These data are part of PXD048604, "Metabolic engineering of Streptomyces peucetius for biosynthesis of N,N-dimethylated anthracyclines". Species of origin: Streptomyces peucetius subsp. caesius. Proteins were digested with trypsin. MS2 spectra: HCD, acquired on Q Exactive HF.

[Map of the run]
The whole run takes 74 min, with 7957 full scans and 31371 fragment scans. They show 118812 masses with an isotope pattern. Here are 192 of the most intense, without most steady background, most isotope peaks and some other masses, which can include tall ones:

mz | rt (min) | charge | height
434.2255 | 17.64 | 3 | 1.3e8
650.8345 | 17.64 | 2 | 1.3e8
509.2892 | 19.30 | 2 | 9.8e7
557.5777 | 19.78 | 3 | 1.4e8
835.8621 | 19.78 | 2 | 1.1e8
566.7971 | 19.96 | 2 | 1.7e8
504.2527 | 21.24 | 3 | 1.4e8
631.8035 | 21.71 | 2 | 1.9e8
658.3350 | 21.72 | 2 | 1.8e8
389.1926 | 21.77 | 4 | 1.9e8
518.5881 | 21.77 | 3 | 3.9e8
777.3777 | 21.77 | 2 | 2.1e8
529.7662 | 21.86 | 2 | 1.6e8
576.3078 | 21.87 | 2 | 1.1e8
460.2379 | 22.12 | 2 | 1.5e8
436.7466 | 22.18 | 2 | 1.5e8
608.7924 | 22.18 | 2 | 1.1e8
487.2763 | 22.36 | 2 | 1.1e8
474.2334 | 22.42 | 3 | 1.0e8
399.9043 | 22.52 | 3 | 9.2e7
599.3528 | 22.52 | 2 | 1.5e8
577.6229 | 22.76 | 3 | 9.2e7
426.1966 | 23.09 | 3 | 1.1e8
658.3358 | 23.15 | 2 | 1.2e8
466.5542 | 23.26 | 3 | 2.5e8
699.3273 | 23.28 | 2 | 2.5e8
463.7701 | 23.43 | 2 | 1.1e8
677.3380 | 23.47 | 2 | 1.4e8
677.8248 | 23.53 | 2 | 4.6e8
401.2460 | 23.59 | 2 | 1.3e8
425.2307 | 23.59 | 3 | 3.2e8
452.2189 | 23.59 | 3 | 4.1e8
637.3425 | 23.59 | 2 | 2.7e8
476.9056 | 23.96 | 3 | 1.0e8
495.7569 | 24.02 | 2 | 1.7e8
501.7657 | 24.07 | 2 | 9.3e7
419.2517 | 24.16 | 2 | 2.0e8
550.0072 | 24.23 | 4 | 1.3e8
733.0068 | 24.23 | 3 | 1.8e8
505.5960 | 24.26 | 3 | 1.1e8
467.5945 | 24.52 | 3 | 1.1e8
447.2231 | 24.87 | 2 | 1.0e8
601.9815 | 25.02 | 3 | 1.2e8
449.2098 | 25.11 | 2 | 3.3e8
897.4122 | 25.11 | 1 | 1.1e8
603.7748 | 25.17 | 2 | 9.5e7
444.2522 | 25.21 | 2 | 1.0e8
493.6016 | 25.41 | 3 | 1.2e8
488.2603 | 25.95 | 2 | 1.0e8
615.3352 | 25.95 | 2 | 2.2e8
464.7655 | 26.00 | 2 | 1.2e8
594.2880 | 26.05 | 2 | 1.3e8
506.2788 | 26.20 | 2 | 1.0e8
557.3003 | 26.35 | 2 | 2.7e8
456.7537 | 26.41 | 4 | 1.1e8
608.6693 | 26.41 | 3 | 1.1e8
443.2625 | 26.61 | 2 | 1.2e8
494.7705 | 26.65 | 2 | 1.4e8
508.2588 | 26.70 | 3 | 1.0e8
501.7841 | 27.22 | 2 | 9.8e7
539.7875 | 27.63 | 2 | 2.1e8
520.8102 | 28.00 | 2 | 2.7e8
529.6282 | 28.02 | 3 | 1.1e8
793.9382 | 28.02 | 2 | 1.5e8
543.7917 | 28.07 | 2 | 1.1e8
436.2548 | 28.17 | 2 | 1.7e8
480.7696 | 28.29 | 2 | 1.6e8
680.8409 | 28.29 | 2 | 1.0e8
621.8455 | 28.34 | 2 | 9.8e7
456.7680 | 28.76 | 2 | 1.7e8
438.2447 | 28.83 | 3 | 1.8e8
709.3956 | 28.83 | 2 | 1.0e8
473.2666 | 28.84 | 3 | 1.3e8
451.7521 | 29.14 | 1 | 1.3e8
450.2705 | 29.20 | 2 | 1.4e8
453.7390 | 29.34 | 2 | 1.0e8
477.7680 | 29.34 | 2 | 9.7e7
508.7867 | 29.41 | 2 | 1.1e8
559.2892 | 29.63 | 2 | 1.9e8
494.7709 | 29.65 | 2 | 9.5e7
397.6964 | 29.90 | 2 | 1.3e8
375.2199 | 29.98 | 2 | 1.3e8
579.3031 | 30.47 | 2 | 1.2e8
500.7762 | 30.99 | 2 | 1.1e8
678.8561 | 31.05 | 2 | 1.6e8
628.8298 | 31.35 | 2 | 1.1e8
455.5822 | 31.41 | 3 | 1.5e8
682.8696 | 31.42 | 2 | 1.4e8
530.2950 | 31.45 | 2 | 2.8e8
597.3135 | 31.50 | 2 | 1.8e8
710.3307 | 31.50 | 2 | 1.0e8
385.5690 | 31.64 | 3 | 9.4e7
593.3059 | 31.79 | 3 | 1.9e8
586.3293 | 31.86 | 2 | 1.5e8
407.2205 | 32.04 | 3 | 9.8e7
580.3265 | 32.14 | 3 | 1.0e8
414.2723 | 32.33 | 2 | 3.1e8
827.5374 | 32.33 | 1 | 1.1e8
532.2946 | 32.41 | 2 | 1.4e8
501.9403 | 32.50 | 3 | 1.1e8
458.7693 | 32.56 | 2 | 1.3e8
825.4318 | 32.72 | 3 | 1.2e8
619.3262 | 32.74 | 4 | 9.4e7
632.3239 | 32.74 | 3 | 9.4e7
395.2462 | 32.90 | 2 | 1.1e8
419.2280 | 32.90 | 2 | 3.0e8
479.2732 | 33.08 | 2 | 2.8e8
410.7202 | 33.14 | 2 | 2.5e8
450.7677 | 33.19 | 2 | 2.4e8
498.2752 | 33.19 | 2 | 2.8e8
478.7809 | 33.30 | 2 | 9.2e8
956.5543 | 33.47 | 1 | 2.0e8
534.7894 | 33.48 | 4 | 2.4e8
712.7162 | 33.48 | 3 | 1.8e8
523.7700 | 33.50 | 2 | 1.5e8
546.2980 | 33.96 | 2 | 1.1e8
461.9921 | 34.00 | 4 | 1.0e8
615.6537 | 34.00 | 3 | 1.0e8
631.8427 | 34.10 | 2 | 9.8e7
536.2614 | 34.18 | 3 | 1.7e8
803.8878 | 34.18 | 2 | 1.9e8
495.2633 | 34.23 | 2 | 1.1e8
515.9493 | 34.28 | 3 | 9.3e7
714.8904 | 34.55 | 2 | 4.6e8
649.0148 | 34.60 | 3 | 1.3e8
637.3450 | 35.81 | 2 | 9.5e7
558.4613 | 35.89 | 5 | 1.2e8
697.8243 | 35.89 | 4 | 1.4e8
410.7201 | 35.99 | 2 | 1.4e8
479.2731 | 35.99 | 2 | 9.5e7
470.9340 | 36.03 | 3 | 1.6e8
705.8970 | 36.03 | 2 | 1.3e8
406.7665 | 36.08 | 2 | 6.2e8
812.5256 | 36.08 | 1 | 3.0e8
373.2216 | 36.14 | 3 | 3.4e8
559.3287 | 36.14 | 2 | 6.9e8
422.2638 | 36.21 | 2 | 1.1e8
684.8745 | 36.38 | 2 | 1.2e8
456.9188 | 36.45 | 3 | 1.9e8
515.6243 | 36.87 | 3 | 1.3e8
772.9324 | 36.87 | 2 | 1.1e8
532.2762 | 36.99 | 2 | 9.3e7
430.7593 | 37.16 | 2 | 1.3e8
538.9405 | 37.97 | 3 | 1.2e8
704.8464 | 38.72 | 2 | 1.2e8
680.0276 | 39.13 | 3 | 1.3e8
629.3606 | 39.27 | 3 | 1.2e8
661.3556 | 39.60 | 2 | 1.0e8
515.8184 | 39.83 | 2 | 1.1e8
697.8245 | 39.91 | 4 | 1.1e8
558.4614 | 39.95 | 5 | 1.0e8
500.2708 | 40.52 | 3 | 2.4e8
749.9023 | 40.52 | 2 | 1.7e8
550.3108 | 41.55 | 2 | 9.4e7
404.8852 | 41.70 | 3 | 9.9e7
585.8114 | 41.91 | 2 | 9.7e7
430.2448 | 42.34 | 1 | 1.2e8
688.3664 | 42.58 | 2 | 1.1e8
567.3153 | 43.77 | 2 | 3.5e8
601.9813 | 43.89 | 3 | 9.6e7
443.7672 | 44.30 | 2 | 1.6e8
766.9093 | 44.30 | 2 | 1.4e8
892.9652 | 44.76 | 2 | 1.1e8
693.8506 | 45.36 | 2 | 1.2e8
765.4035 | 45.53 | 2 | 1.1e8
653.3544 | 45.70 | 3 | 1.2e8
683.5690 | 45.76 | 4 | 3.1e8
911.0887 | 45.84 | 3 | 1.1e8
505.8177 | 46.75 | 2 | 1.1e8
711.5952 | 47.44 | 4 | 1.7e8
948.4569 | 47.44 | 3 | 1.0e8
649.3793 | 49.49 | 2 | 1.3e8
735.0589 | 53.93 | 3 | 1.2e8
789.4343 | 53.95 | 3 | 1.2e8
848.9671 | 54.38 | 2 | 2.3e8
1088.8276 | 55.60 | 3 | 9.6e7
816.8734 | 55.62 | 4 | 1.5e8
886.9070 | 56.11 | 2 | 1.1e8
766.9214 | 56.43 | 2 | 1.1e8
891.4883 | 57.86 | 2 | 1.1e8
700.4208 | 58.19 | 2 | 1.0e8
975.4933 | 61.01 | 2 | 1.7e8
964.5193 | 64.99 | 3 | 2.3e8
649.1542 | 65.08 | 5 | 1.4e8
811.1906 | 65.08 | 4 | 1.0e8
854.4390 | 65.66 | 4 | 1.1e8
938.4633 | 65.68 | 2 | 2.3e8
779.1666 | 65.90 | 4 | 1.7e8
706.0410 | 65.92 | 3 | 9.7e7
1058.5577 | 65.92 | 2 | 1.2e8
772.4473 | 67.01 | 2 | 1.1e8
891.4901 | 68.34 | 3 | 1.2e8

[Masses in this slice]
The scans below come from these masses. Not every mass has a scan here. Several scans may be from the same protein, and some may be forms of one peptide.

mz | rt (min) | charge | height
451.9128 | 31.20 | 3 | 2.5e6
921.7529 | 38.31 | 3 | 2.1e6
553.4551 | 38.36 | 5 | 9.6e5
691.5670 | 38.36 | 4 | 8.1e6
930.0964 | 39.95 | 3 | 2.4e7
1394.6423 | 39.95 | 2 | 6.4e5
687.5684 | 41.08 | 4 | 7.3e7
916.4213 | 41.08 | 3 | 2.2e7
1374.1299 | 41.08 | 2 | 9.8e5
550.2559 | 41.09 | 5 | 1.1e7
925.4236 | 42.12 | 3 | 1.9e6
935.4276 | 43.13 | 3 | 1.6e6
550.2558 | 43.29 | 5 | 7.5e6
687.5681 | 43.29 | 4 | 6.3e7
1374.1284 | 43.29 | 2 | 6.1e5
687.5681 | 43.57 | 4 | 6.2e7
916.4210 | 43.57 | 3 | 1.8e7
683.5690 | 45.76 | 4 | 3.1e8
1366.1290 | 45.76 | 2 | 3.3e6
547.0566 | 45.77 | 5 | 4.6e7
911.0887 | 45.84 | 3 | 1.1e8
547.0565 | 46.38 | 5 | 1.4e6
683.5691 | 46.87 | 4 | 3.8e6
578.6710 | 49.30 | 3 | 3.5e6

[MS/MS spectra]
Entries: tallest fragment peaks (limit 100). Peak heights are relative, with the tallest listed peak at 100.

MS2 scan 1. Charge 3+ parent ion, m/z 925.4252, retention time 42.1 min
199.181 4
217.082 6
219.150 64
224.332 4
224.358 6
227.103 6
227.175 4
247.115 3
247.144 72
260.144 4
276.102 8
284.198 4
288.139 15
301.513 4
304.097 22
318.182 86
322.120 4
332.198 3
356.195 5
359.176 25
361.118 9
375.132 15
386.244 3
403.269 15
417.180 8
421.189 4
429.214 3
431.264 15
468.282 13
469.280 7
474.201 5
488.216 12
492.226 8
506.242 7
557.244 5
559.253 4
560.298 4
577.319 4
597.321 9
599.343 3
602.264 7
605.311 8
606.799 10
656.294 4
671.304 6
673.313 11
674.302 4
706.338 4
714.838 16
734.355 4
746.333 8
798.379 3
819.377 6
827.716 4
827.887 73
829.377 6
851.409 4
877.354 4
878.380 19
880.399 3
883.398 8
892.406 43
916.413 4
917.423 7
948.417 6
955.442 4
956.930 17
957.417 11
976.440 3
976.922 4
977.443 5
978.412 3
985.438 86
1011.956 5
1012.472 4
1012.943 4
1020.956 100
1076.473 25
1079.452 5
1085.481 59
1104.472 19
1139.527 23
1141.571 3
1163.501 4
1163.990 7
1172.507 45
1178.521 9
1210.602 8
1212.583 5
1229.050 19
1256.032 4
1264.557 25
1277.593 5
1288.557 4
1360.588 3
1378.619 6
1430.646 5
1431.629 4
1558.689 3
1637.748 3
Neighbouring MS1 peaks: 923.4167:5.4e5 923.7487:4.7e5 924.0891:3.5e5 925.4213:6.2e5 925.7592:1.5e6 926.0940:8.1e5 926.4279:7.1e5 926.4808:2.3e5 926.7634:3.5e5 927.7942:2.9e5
Plausible peptides: unidentified

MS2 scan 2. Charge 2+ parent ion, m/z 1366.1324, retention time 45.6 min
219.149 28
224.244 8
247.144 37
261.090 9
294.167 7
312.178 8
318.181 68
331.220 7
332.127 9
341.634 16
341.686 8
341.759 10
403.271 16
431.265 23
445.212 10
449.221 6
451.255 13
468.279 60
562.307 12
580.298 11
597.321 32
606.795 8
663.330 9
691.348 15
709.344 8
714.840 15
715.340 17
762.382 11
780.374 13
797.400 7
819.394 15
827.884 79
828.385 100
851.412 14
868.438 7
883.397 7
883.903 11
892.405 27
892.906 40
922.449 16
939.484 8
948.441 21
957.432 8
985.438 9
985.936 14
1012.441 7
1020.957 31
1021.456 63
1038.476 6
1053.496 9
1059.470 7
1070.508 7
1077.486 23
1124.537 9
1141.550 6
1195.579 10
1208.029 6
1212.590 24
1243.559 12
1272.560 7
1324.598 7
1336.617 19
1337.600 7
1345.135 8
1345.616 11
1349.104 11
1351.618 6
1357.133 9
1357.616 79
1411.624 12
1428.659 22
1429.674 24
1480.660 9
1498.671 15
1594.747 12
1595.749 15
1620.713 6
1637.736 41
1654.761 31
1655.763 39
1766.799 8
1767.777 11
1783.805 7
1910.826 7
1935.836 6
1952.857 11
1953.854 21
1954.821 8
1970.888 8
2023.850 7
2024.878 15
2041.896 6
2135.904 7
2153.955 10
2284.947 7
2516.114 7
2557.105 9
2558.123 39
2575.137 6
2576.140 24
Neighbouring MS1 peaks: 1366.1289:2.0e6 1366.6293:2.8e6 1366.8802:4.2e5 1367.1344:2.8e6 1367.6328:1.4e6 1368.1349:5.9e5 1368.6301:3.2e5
Plausible peptides:
1. FVALMEAGEEPESEAAMAAAEEHRR (99%)
Explained peaks: y2 331.220, y3 468.279, y4 597.321, y6 797.400, y7 868.438, y8 939.484, y9 1070.508, y10 1141.550, y11 1212.590, y13 1428.659, y13++ 714.840, y15 1654.761, y15++ 827.884, y16 1783.805, y16++ 892.405, y18++ 985.438, y19++ 1020.957, b2 247.144, b3 318.181, b4 431.265, b5 562.307, b6 691.348, b7 762.382, b9 948.441, b10 1077.486, y3-NH3 451.255, y4-NH3 580.298, y5-NH3 709.344, y6-NH3 780.374, y7-NH3 851.412, y8-NH3 922.449, y9-NH3 1053.496, y10-NH3 1124.537, y12-NH3 1324.598, y15-NH3 1637.736, y16-H2O++ 883.397, y18-NH3 1952.857, y19-NH3++ 1012.441, a2 219.149, a4 403.271, precursor-H2O++ 1357.133, precursor-NH3++ 1357.616, int ME 261.090, int HR 294.167, int MEA 332.127, int ALME 445.212, y13++ M+1 715.340, y15++ M+1 828.385, y16-H2O++ M+1 883.903, y16++ M+1 892.906, y18++ M+1 985.936, y19++ M+1 1021.456, y13 M+1 1429.674, y15 M+1 1655.763, y18-NH3 M+1 1953.854

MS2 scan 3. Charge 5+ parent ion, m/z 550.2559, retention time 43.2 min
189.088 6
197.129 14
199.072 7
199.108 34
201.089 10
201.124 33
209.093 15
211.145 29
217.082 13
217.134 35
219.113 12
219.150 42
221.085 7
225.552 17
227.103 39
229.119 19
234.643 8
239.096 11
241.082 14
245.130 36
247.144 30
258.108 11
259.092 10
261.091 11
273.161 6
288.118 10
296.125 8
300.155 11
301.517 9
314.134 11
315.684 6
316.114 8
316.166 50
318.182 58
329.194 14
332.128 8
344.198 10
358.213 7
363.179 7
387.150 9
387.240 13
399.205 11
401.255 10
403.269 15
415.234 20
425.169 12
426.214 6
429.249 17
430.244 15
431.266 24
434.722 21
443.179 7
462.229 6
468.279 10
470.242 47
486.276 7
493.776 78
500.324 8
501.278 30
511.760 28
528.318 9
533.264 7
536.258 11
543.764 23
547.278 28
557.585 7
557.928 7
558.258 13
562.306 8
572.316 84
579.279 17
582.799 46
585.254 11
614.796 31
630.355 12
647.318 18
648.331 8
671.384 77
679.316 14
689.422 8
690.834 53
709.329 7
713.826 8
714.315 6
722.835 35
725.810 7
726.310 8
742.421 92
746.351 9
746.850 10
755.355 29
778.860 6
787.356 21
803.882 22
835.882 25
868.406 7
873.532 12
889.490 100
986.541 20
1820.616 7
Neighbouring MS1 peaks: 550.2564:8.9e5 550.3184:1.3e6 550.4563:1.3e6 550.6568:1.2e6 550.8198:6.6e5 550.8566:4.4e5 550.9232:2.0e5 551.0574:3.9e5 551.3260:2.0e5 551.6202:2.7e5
Against scan 2, this peptide measures about 15.99 Da heavier. The peaks in common include scan 2's b2, b3, b4, b5 and y3. Shifted by that mass, divided by the ion's charge: that scan's y13++ to 722.835, y15++ to 835.882.
Plausible peptides:
1. FVALMEAGEEPESEAAM(+15.99)AAAEEHRR (99%)
Explained peaks: y3 468.279, y3++ 234.643, y6++ 399.205, y7++ 434.722, y8++ 470.242, y9++ 543.764, y10++ 579.279, y11++ 614.796, y12++ 679.316, y13++ 722.835, y14++ 787.356, y15++ 835.882, y15+++ 557.585, b2 247.144, b3 318.182, b4 431.266, b5 562.306, y7-NH3++ 426.214, y9-CH4SO++ 511.760, y10-CH4SO++ 547.278, y11-CH4SO++ 582.799, y12-CH4SO++ 647.318, y13-CH4SO++ 690.834, y13-H2O++ 713.826, y13-NH3++ 714.315, y14-CH4SO++ 755.355, y15-CH4SO++ 803.882, a2 219.150, a4 403.269, int EAG 258.108, int SEA 288.118, int PES-H2O 296.125, int PES 314.134, int GEE 316.114, int ALM 316.166, int MEA 332.128, int EAGE 387.150, int EPES 443.179, int PESEAA 585.254

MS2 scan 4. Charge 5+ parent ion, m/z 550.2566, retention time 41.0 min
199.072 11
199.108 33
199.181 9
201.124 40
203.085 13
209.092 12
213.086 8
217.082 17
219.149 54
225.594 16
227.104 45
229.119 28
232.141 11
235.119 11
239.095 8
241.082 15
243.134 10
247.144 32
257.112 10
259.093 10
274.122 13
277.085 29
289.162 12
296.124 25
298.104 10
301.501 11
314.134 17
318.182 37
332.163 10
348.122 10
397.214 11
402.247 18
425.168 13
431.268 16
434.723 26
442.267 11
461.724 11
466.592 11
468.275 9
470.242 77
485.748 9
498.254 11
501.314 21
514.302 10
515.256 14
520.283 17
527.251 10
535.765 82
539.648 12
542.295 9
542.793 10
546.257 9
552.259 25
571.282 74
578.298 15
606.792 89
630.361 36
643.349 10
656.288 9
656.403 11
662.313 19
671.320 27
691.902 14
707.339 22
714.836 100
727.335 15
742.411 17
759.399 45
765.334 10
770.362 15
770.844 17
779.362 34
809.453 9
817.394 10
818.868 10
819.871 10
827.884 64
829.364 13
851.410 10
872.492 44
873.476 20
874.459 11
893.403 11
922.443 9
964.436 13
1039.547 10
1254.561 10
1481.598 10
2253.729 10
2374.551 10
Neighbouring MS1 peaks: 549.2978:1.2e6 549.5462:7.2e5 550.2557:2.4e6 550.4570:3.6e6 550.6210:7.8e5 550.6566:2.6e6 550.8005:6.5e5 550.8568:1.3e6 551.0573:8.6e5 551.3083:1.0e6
Same precursor as scan 3, but 2 min earlier. A modification may sit on another residue here, which would move the fragments between the two sites. Recurring here: that scan's b2, b3, b4, y3, y7++ and y8++.
Plausible peptides:
1. FVALM(+15.99)EAGEEPESEAAMAAAEEHRR (99%)
Explained peaks: y3 468.275, y7++ 434.723, y8++ 470.242, y9++ 535.765, y10++ 571.282, y11++ 606.792, y12++ 671.320, y13++ 714.836, y14++ 779.362, y15++ 827.884, y15+++ 552.259, b2 247.144, b3 318.182, b4 431.268, b5 578.298, b6 707.339, b9 964.436, y7-NH3 851.410, y8-NH3 922.443, y8-NH3++ 461.724, y9-NH3++ 527.251, y12-H2O++ 662.313, y14-H2O++ 770.362, y14-NH3++ 770.844, y15-H2O++ 818.868, b5-CH4SO 514.302, b6-CH4SO 643.349, b8-H2O 817.394, a2 219.149, int ES-H2O 199.072, int EP-CO 199.108, int AM 203.085, int EP-H2O 209.092, int ES 217.082, int EP 227.104, int EE-H2O 241.082, int EE 259.093, int AAM 274.122, int M(+15.99)E 277.085, int PES-H2O 296.124, int PES 314.134, int ALM(+15.99) 332.163, int M(+15.99)EA 348.122

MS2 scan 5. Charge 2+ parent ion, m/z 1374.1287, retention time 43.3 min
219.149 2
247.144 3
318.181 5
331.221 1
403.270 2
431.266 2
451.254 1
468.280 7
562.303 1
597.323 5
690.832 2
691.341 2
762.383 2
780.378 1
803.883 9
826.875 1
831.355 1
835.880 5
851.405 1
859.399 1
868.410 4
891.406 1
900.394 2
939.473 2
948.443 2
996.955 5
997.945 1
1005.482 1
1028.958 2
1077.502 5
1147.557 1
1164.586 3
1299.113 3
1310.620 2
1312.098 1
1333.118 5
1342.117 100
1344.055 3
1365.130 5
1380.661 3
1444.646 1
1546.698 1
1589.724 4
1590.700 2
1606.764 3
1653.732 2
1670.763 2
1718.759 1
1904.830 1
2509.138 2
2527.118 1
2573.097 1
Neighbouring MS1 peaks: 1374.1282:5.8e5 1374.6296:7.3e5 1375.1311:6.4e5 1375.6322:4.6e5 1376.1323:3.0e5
Same neutral mass as scan 3, at another charge and at about the same time. The peaks in common include that scan's b2, b3, b4, b5, y3 and y15++.
Plausible peptides:
1. FVALMEAGEEPESEAAM(+15.99)AAAEEHRR (99%)
Explained peaks: y2 331.221, y3 468.280, y4 597.323, y8 939.473, y13 1444.646, y15 1670.763, y15++ 835.880, y16++ 900.394, y19++ 1028.958, b2 247.144, b3 318.181, b4 431.266, b5 562.303, b6 691.341, b7 762.383, b9 948.443, b10 1077.502, b15 1590.700, b24 2573.097, y3-NH3 451.254, y6-NH3 780.378, y7-NH3 851.405, y11-CH4SO 1164.586, y13-CH4SO 1380.661, y15-CH4SO 1606.764, y15-NH3 1653.732, y15-CH4SO++ 803.883, y15-H2O++ 826.875, y16-H2O++ 891.406, y19-CH4SO++ 996.955, b24-CH4SO 2509.138, a2 219.149, a4 403.270, precursor-CH4SO++ 1342.117, precursor-H2O++ 1365.130

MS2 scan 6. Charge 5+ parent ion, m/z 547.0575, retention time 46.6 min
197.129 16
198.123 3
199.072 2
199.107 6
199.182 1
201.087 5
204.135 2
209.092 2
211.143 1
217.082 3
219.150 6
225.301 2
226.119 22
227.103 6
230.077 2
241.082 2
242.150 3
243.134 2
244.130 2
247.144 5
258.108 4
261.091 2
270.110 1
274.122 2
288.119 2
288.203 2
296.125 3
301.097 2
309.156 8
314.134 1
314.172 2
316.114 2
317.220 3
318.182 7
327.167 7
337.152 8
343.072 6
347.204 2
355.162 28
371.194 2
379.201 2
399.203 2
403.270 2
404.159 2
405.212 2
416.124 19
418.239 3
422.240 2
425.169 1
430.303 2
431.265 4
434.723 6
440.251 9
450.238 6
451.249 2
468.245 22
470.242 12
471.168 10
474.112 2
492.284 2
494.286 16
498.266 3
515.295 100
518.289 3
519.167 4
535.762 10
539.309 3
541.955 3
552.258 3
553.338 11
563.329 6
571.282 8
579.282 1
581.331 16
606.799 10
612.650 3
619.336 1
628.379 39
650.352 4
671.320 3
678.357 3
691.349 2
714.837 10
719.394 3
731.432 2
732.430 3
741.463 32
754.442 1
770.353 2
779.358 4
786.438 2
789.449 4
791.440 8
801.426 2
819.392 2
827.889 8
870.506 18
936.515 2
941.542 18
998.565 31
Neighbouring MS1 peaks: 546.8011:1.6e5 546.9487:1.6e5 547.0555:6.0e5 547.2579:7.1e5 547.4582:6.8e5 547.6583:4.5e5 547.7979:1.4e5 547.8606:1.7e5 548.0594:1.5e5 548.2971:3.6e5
Same neutral mass as scan 2, in a different charge state. Shared peaks include that scan's b2, b3, b4, b6, y13++ and y15++.
Plausible peptides:
1. FVALMEAGEEPESEAAMAAAEEHRR (90%)
Explained peaks: y6++ 399.203, y7++ 434.723, y8++ 470.242, y9++ 535.762, y10++ 571.282, y11++ 606.799, y12++ 671.320, y13++ 714.837, y14++ 779.358, y15++ 827.889, y15+++ 552.258, b2 247.144, b3 318.182, b4 431.265, b6 691.349, y3-NH3 451.249, y14-H2O++ 770.353, a2 219.150, a4 403.270

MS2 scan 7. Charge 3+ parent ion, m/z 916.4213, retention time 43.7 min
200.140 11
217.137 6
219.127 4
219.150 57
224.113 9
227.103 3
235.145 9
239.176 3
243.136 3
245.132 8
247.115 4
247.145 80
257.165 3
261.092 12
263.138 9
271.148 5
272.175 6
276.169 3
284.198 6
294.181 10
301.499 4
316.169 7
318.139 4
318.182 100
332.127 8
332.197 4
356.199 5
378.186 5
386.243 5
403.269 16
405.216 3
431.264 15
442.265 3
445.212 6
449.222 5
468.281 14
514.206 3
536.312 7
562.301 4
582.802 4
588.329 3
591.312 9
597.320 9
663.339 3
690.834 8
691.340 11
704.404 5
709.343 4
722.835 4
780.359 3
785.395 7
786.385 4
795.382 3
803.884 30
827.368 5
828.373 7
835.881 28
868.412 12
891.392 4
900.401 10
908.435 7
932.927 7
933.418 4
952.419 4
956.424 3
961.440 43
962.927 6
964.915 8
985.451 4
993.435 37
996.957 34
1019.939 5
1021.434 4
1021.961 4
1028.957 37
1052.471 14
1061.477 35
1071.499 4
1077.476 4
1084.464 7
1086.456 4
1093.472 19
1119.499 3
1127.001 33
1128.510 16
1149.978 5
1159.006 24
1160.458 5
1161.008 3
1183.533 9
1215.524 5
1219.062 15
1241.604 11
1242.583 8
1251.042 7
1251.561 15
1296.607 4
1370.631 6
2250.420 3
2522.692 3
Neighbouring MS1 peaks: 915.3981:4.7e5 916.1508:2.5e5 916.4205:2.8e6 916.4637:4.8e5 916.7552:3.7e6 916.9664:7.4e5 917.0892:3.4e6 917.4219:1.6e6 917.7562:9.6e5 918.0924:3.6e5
Same neutral mass as scan 5, at another charge and at about the same time. The peaks in common include that scan's b4, b5, b6, y3, y4, y15++, y16++ and y19++.
Plausible peptides:
1. FVALMEAGEEPESEAAM(+15.99)AAAEEHRR (99%)
Explained peaks: y3 468.281, y4 597.320, y13++ 722.835, y15++ 835.881, y16++ 900.401, y17++ 964.915, y18++ 993.435, y19++ 1028.957, y20++ 1093.472, y21++ 1159.006, y22++ 1215.524, y23++ 1251.042, b2 247.145, b3 318.182, b4 431.264, b5 562.301, b6 691.340, b10 1077.476, y5-NH3 709.343, y6-NH3 780.359, y13-CH4SO++ 690.834, y15-CH4SO++ 803.884, y15-NH3++ 827.368, y16-H2O++ 891.392, y17-CH4SO++ 932.927, y17-NH3++ 956.424, y18-CH4SO++ 961.440, y19-CH4SO++ 996.957, y19-H2O++ 1019.939, y20-CH4SO++ 1061.477, y20-H2O++ 1084.464, y21-CH4SO++ 1127.001, y21-H2O++ 1149.978, y22-CH4SO++ 1183.533, a2 219.150, a4 403.269, int LM-CO 217.137, int EP 227.103, int LM 245.132, int ME 261.092, int VAL 284.198, int ALM 316.169, int MEA 332.127, int ALME 445.212

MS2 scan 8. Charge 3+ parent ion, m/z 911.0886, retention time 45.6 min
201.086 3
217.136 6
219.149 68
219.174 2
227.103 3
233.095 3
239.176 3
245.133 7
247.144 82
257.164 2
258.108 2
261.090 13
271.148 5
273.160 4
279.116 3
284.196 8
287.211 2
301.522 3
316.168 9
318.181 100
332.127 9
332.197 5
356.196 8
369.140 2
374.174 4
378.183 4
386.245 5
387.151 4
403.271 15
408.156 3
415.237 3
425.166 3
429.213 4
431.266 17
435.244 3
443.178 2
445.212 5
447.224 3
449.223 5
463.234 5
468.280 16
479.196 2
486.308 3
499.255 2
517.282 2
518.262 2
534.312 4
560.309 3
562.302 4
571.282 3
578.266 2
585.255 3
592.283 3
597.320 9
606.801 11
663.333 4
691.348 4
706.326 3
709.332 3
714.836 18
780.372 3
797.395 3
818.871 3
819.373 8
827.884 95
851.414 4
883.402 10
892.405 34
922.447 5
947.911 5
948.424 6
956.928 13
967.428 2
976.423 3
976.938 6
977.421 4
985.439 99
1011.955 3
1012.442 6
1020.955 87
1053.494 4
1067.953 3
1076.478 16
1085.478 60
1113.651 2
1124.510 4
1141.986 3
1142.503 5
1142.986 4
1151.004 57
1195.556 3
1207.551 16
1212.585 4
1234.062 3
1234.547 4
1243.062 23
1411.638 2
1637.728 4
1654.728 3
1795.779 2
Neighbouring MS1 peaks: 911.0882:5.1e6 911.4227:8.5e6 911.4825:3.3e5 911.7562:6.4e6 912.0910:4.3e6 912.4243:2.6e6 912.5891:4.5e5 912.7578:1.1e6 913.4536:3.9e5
Same neutral mass as scan 2, in a different charge state and at about the same time. Recurring here: that scan's y4, y6, y11, y13++, y15++, y16++, y18++ and y19++.
Plausible peptides:
1. FVALMEAGEEPESEAAMAAAEEHRR (99%)
Explained peaks: y3 468.280, y4 597.320, y6 797.395, y10++ 571.282, y11 1212.585, y11++ 606.801, y13++ 714.836, y15++ 827.884, y16++ 892.405, y17++ 956.928, y18++ 985.439, y19++ 1020.955, y20++ 1085.478, y21++ 1151.004, y22++ 1207.551, y23++ 1243.062, b2 247.144, b3 318.181, b4 431.266, b5 562.302, b6 691.348, y5-NH3 709.332, y6-NH3 780.372, y7-NH3 851.414, y8-NH3 922.447, y9-NH3 1053.494, y11-NH3 1195.556, y13-NH3 1411.638, y13-NH3++ 706.326, y15-NH3 1637.728, y15-H2O++ 818.871, y15-NH3++ 819.373, y16-H2O++ 883.402, y19-H2O++ 1011.955, y19-NH3++ 1012.442, y20-H2O++ 1076.478, y21-H2O++ 1141.986, y23-H2O++ 1234.062, y23-NH3++ 1234.547, a2 219.149, a4 403.271, a5 534.312, int EA 201.086, int LM-CO 217.136, int EP 227.103, int ME-CO 233.095, int LM 245.133, int EAG 258.108, int ME 261.090, int VAL 284.196, int ALM 316.168, int MEA 332.127, int LME 374.174, int EAGE 387.151, int VALM 415.237, int EPES 443.178, int ALME 445.212, int PESEAA 585.255

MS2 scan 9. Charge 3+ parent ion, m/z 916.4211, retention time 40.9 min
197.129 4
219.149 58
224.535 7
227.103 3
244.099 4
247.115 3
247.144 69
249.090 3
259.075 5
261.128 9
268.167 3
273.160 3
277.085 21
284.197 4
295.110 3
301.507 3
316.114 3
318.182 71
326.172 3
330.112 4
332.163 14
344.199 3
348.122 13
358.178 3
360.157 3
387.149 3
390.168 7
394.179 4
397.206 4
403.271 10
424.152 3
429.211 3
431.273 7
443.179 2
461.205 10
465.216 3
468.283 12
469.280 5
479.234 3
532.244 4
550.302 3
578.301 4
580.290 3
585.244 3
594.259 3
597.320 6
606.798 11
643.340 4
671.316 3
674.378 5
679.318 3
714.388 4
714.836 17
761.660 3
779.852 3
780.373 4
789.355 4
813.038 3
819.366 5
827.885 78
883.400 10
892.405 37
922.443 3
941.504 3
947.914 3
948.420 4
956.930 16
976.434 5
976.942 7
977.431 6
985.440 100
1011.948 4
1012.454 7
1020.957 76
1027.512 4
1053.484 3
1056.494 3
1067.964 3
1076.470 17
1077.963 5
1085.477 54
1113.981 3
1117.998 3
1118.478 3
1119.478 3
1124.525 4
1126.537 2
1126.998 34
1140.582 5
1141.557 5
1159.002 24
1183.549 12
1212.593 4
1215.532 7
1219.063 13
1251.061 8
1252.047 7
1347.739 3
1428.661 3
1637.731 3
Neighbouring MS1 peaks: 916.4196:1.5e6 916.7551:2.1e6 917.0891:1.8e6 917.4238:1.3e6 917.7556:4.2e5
Same precursor as scan 7, but 3 min earlier. A modification may sit on another residue here, which would move the fragments between the two sites. Shared peaks include scan 7's b2, b3, y3, y4, y21++, y22++ and y23++.
Plausible peptides:
1. FVALM(+15.99)EAGEEPESEAAMAAAEEHRR (99%)
Explained peaks: y3 468.283, y4 597.320, y10 1141.557, y11 1212.593, y11++ 606.798, y12++ 671.316, y13 1428.661, y13++ 714.836, y15++ 827.885, y16++ 892.405, y17++ 956.930, y18++ 985.440, y19++ 1020.957, y20++ 1085.477, y21++ 1159.002, y22++ 1215.532, y23++ 1251.061, b2 247.144, b3 318.182, b5 578.301, y4-NH3 580.290, y6-NH3 780.373, y8-NH3 922.443, y9-NH3 1053.484, y10-NH3 1124.525, y15-NH3 1637.731, y15-NH3++ 819.366, y16-H2O++ 883.400, y17-H2O++ 947.914, y17-NH3++ 948.420, y18-H2O++ 976.434, y19-H2O++ 1011.948, y19-NH3++ 1012.454, y20-H2O++ 1076.470, y21-CH4SO++ 1126.998, y23-CH4SO++ 1219.063, b7-CH4SO 714.388, b11-CH4SO 1126.537, a2 219.149, a5 550.302, int EP 227.103, int M(+15.99)E-CO 249.090, int M(+15.99)E-H2O 259.075, int LM(+15.99) 261.128, int M(+15.99)E 277.085, int VAL 284.197, int GEE 316.114, int M(+15.99)EA-H2O 330.112, int ALM(+15.99) 332.163, int M(+15.99)EA 348.122, int EAGE 387.149, int LM(+15.99)E 390.168, int EPES 443.179, int ALM(+15.99)E 461.205, y18-H2O++ M+1 976.942

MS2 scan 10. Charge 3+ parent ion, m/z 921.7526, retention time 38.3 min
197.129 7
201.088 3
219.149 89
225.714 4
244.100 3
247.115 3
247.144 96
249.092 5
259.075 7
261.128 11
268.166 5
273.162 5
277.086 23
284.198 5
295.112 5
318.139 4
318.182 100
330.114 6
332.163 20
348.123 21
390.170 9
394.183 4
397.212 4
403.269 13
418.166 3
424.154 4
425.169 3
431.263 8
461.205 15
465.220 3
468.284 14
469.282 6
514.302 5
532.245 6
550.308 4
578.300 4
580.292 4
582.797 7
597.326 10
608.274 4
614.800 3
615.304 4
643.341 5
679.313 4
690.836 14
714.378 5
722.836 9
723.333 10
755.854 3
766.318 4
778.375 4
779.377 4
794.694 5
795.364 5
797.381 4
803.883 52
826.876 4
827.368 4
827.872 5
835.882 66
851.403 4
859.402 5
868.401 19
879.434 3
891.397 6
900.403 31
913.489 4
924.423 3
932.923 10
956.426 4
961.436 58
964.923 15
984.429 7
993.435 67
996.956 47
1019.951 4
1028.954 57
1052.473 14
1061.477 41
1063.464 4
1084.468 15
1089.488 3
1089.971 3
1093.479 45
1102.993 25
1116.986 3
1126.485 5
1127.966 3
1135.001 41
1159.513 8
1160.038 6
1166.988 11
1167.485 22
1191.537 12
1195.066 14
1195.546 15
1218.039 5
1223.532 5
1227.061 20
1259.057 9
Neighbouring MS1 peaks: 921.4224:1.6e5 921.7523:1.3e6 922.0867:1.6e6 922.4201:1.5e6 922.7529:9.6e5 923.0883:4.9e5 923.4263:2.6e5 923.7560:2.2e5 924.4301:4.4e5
Relative to scan 4, this peptide measures about 15.99 Da heavier. The peaks in common include scan 4's b2, b3, b4, b5 and y3. Moved by the same mass, divided by the ion's charge: scan 4's y11++ to 614.800, y12++ to 679.313, y13++ to 722.836, y15++ to 835.882.
Plausible peptides:
1. FVALM(+15.99)EAGEEPESEAAM(+15.99)AAAEEHRR (99%)
Explained peaks: y3 468.284, y4 597.326, y11++ 614.800, y12++ 679.313, y13++ 722.836, y15++ 835.882, y16++ 900.403, y17++ 964.923, y18++ 993.435, y19++ 1028.954, y21++ 1166.988, y22++ 1223.532, y23++ 1259.057, b2 247.144, b3 318.182, b4 431.263, b5 578.300, b7 778.375, b10 1093.479, y4-NH3 580.292, y7-NH3 851.403, y11-CH4SO++ 582.797, y13-CH4SO++ 690.836, y15-CH4SO++ 803.883, y15-H2O++ 826.876, y15-NH3++ 827.368, y16-CH4SO++ 868.401, y16-H2O++ 891.397, y17-CH4SO++ 932.923, y17-NH3++ 956.426, y18-CH4SO++ 961.436, y18-H2O++ 984.429, y19-CH4SO++ 996.956, y19-H2O++ 1019.951, y20-H2O++ 1084.468, y21-CH4SO++ 1135.001, y22-CH4SO++ 1191.537, y23-CH4SO++ 1227.061, b5-CH4SO 514.302, b6-CH4SO 643.341, b7-CH4SO 714.378, a2 219.149, a4 403.269, a5 550.308, int EA 201.088, int M(+15.99)E-CO 249.092, int M(+15.99)E-H2O 259.075, int LM(+15.99) 261.128, int M(+15.99)E 277.086, int VAL 284.198, int M(+15.99)EA-H2O 330.114, int ALM(+15.99) 332.163, int M(+15.99)EA 348.123, int LM(+15.99)E 390.170, int ALM(+15.99)E 461.205, y11++ M+1 615.304, y13++ M+1 723.333, b7 M+1 779.377, y15-NH3++ M+1 827.872, y21++ M+1 1167.485

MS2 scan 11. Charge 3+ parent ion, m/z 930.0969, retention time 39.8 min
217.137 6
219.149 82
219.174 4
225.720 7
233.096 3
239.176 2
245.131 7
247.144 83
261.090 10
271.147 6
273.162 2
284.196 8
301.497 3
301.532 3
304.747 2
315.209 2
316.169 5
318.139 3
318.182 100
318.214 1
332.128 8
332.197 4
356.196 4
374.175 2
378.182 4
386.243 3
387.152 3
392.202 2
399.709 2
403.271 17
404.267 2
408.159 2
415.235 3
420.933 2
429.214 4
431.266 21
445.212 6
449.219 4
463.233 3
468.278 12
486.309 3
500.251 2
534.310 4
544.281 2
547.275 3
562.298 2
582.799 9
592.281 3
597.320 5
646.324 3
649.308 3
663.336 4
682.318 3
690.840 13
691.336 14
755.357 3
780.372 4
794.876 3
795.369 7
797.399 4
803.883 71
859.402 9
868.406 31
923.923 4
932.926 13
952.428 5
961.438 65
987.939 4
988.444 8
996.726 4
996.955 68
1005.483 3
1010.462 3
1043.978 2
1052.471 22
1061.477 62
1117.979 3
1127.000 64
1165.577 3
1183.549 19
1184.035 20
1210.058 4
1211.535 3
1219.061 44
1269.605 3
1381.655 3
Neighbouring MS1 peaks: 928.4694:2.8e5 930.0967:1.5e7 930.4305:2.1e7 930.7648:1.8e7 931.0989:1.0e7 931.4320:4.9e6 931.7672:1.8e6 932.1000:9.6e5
Plausible peptides:
1. FVALMEAGEEPESEAAM(+57.02)AAAEEHRR (10%)
2. FVALMEAGE(+57.02)EPESEAAMAAAEEHRR (10%)
3. FVALME(+57.02)AGEEPESEAAMAAAEEHRR (5%)
Explained peaks (top candidate): y3 468.278, y4 597.320, y6 797.399, y11 1269.605, b2 247.144, b3 318.182, b4 431.266, b5 562.298, b6 691.336, y6-NH3 780.372, a2 219.149, a4 403.271, a5 534.310, int VAL 284.196, int ALM 316.169, int MEA 332.128, int LME 374.175, int EAGE 387.152, int VALM 415.235, int ALME 445.212

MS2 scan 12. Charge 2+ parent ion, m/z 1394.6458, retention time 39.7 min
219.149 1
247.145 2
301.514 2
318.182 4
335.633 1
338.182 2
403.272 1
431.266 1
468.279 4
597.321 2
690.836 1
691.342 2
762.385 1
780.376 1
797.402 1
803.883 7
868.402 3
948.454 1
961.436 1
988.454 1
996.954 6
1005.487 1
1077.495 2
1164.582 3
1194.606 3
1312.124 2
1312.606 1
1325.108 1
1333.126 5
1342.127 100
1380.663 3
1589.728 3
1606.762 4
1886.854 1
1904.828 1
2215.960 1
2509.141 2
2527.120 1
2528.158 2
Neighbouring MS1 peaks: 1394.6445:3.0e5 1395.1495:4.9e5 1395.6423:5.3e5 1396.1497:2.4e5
Plausible peptides:
1. FVALMEAGEEPESEAAM(+57.02)AAAEEHRR (15%)
2. FVALMEAGEEPESE(+57.02)AAMAAAEEHRR (10%)
3. FVALMEAGEEPE(+57.02)SEAAMAAAEEHRR (10%)
Explained peaks (top candidate): y3 468.279, y4 597.321, y6 797.402, b2 247.145, b3 318.182, b4 431.266, b6 691.342, b7 762.385, b9 948.454, b10 1077.495, y6-NH3 780.376, y24-NH3++ 1312.606, a2 219.149, a4 403.272

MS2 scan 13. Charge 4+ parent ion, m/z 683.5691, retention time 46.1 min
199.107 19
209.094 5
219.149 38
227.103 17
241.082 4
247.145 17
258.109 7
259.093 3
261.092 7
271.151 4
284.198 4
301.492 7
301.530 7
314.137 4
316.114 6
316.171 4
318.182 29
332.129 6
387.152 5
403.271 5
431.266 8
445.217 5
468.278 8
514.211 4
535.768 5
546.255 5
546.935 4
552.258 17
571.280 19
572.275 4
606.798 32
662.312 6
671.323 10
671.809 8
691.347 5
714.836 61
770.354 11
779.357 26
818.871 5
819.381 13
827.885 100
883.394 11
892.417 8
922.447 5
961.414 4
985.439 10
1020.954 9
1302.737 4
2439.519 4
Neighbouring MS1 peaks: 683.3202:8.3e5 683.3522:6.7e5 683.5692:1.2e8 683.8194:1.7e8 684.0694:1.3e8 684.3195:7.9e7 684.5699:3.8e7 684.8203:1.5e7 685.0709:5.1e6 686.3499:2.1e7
Same neutral mass as scan 2, in a different charge state and at about the same time. Shared peaks include that scan's b3, b4, b6, y3, y13++, y15++, y18++ and y19++.
Plausible peptides:
1. FVALMEAGEEPESEAAMAAAEEHRR (99%)
Explained peaks: y3 468.278, y9++ 535.768, y10++ 571.280, y11++ 606.798, y12++ 671.323, y13++ 714.836, y14++ 779.357, y15++ 827.885, y15+++ 552.258, y18++ 985.439, y19++ 1020.954, b2 247.145, b3 318.182, b4 431.266, b6 691.347, y8-NH3 922.447, y12-H2O++ 662.312, y14-H2O++ 770.354, y15-H2O++ 818.871, y15-NH3++ 819.381, y16-H2O++ 883.394, a2 219.149, a4 403.271, int EP-CO 199.107, int EP-H2O 209.094, int EP 227.103, int EE-H2O 241.082, int EAG 258.109, int EE 259.093, int ME 261.092, int VAL 284.198, int PES 314.137, int GEE 316.114, int ALM 316.171, int MEA 332.129, int EAGE 387.152, int PESEA 514.211

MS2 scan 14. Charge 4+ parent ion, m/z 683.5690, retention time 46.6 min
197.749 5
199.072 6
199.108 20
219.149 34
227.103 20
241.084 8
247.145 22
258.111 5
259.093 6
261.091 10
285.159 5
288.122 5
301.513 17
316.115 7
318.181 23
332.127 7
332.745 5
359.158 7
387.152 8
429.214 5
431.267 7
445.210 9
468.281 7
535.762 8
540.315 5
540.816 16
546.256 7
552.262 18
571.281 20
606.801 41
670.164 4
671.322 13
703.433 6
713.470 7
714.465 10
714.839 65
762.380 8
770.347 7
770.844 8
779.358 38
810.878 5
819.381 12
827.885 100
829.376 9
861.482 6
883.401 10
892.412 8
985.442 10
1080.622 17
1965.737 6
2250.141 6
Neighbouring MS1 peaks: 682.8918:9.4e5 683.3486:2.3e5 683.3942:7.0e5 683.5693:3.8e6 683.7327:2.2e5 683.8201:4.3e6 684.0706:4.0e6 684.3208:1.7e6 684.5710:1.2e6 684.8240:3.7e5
Same precursor as scan 13. Recurring here: that scan's y10++, y11++, y12++, y13++, y14++, y15++, y15+++ and y18++.
Plausible peptides:
1. FVALMEAGEEPESEAAMAAAEEHRR (99%)
Explained peaks: y3 468.281, y9++ 535.762, y10++ 571.281, y11++ 606.801, y12++ 671.322, y13++ 714.839, y14++ 779.358, y15++ 827.885, y15+++ 552.262, y16++ 892.412, y18++ 985.442, b2 247.145, b3 318.181, b4 431.267, b7 762.380, y14-H2O++ 770.347, y14-NH3++ 770.844, y15-NH3++ 819.381, y16-H2O++ 883.401, a2 219.149, int EP-CO 199.108, int EP 227.103, int EE-H2O 241.084, int EAG 258.111, int EE 259.093, int ME 261.091, int SEA 288.122, int GEE 316.115, int MEA 332.127, int SEAA 359.158, int EAGE 387.152, int ALME 445.210

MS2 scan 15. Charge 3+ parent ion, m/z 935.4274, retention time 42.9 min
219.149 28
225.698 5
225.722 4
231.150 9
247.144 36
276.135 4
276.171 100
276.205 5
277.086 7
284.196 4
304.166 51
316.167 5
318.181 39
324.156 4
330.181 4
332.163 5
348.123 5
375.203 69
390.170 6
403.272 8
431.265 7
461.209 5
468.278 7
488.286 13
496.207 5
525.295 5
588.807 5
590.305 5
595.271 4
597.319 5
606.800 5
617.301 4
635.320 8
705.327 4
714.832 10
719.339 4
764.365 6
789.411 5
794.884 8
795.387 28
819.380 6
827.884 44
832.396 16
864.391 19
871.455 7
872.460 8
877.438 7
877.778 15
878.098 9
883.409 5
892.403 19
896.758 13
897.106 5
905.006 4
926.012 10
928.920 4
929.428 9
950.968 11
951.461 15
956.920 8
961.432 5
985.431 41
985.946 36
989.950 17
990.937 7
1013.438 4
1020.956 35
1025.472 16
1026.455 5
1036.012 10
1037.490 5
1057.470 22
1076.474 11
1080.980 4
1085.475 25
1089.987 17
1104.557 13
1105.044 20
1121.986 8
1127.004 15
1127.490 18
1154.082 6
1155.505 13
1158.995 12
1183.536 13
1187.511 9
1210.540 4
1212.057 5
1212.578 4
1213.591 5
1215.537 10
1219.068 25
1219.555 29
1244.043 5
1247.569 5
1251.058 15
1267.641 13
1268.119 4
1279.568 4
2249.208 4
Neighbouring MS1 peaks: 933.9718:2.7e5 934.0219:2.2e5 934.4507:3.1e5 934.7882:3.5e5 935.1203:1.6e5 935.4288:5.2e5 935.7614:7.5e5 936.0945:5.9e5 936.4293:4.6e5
Relative to scan 10, this peptide measures about 41.02 Da heavier. The peaks in common include that scan's y3 and y4. Shifted by that mass, divided by the ion's charge: scan 10's y17++ to 985.431 (y18++ here).
Plausible peptides:
1. (+57.02)-FVALM(+15.99)EAGEEPESEAAMAAAEEHRR (70%)
Explained peaks: y3 468.278, y4 597.319, y11 1212.578, y11++ 606.800, y13++ 714.832, y15++ 827.884, y16++ 892.403, y17++ 956.920, y18++ 985.431, y19++ 1020.956, y20++ 1085.475, y21++ 1158.995, y22++ 1215.537, y23++ 1251.058, b2 304.166, b3 375.203, b4 488.286, b5 635.320, b6 764.365, b11 1247.569, y16-H2O++ 883.409, y20-H2O++ 1076.474, y22-CH4SO++ 1183.536, a2 276.171, precursor-H2O+++ 929.428, int M(+15.99)E 277.086, int VAL 284.196, int ALM(+15.99) 332.163, int M(+15.99)EA 348.123, int LM(+15.99)E 390.170, int ALM(+15.99)E 461.209, y11 M+1 1213.591

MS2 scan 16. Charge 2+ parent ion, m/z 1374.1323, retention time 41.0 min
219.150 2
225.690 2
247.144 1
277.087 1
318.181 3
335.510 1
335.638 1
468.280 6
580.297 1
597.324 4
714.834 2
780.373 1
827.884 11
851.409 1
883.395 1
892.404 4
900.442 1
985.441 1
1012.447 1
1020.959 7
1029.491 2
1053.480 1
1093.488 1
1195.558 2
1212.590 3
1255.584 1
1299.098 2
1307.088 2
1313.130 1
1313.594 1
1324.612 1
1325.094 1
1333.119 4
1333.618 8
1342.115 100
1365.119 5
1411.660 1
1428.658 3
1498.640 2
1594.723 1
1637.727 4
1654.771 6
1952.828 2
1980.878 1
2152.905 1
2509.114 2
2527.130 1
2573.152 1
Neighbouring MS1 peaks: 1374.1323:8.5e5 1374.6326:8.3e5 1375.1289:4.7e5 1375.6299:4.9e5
Same neutral mass as scan 4, at another charge and at about the same time. Recurring here: that scan's b2, b3, y3, y13++ and y15++.
Plausible peptides:
1. FVALM(+15.99)EAGEEPESEAAMAAAEEHRR (90%)
Explained peaks: y3 468.280, y4 597.324, y11 1212.590, y13 1428.658, y13++ 714.834, y15 1654.771, y15++ 827.884, y16++ 892.404, y18++ 985.441, y19++ 1020.959, b2 247.144, b3 318.181, b10 1093.488, b24 2573.152, y4-NH3 580.297, y6-NH3 780.373, y7-NH3 851.409, y9-NH3 1053.480, y11-NH3 1195.558, y12-NH3 1324.612, y15-NH3 1637.727, y16-H2O++ 883.395, y18-NH3 1952.828, y19-NH3++ 1012.447, y20-NH3 2152.905, b9-CH4SO 900.442, b10-CH4SO 1029.491, b12-CH4SO 1255.584, a2 219.150, precursor-H2O++ 1365.119

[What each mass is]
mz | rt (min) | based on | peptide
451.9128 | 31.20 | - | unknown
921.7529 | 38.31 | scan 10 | FVALM(+15.99)EAGEEPESEAAM(+15.99)AAAEEHRR
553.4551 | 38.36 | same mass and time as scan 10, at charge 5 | FVALM(+15.99)EAGEEPESEAAM(+15.99)AAAEEHRR
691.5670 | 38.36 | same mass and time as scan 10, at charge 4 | FVALM(+15.99)EAGEEPESEAAM(+15.99)AAAEEHRR
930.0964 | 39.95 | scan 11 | FVALMEAGEEPESEAAM(+57.02)AAAEEHRR (only a guess)
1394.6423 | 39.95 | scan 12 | FVALMEAGEEPESEAAM(+57.02)AAAEEHRR (only a guess)
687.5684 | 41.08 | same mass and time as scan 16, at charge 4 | FVALM(+15.99)EAGEEPESEAAMAAAEEHRR
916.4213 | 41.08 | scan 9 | FVALM(+15.99)EAGEEPESEAAMAAAEEHRR
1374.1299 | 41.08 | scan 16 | FVALM(+15.99)EAGEEPESEAAMAAAEEHRR
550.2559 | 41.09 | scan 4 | FVALM(+15.99)EAGEEPESEAAMAAAEEHRR
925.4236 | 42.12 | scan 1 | unknown
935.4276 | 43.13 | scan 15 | (+57.02)-FVALM(+15.99)EAGEEPESEAAMAAAEEHRR (uncertain)
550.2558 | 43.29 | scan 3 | FVALMEAGEEPESEAAM(+15.99)AAAEEHRR
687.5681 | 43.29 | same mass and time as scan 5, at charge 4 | FVALMEAGEEPESEAAM(+15.99)AAAEEHRR
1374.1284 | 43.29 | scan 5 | FVALMEAGEEPESEAAM(+15.99)AAAEEHRR
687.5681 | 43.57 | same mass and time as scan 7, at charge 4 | FVALMEAGEEPESEAAM(+15.99)AAAEEHRR
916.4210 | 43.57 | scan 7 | FVALMEAGEEPESEAAM(+15.99)AAAEEHRR
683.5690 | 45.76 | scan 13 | FVALMEAGEEPESEAAMAAAEEHRR
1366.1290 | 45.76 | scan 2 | FVALMEAGEEPESEAAMAAAEEHRR
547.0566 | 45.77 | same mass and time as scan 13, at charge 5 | FVALMEAGEEPESEAAMAAAEEHRR
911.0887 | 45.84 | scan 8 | FVALMEAGEEPESEAAMAAAEEHRR
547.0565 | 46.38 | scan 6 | FVALMEAGEEPESEAAMAAAEEHRR
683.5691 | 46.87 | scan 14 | FVALMEAGEEPESEAAMAAAEEHRR
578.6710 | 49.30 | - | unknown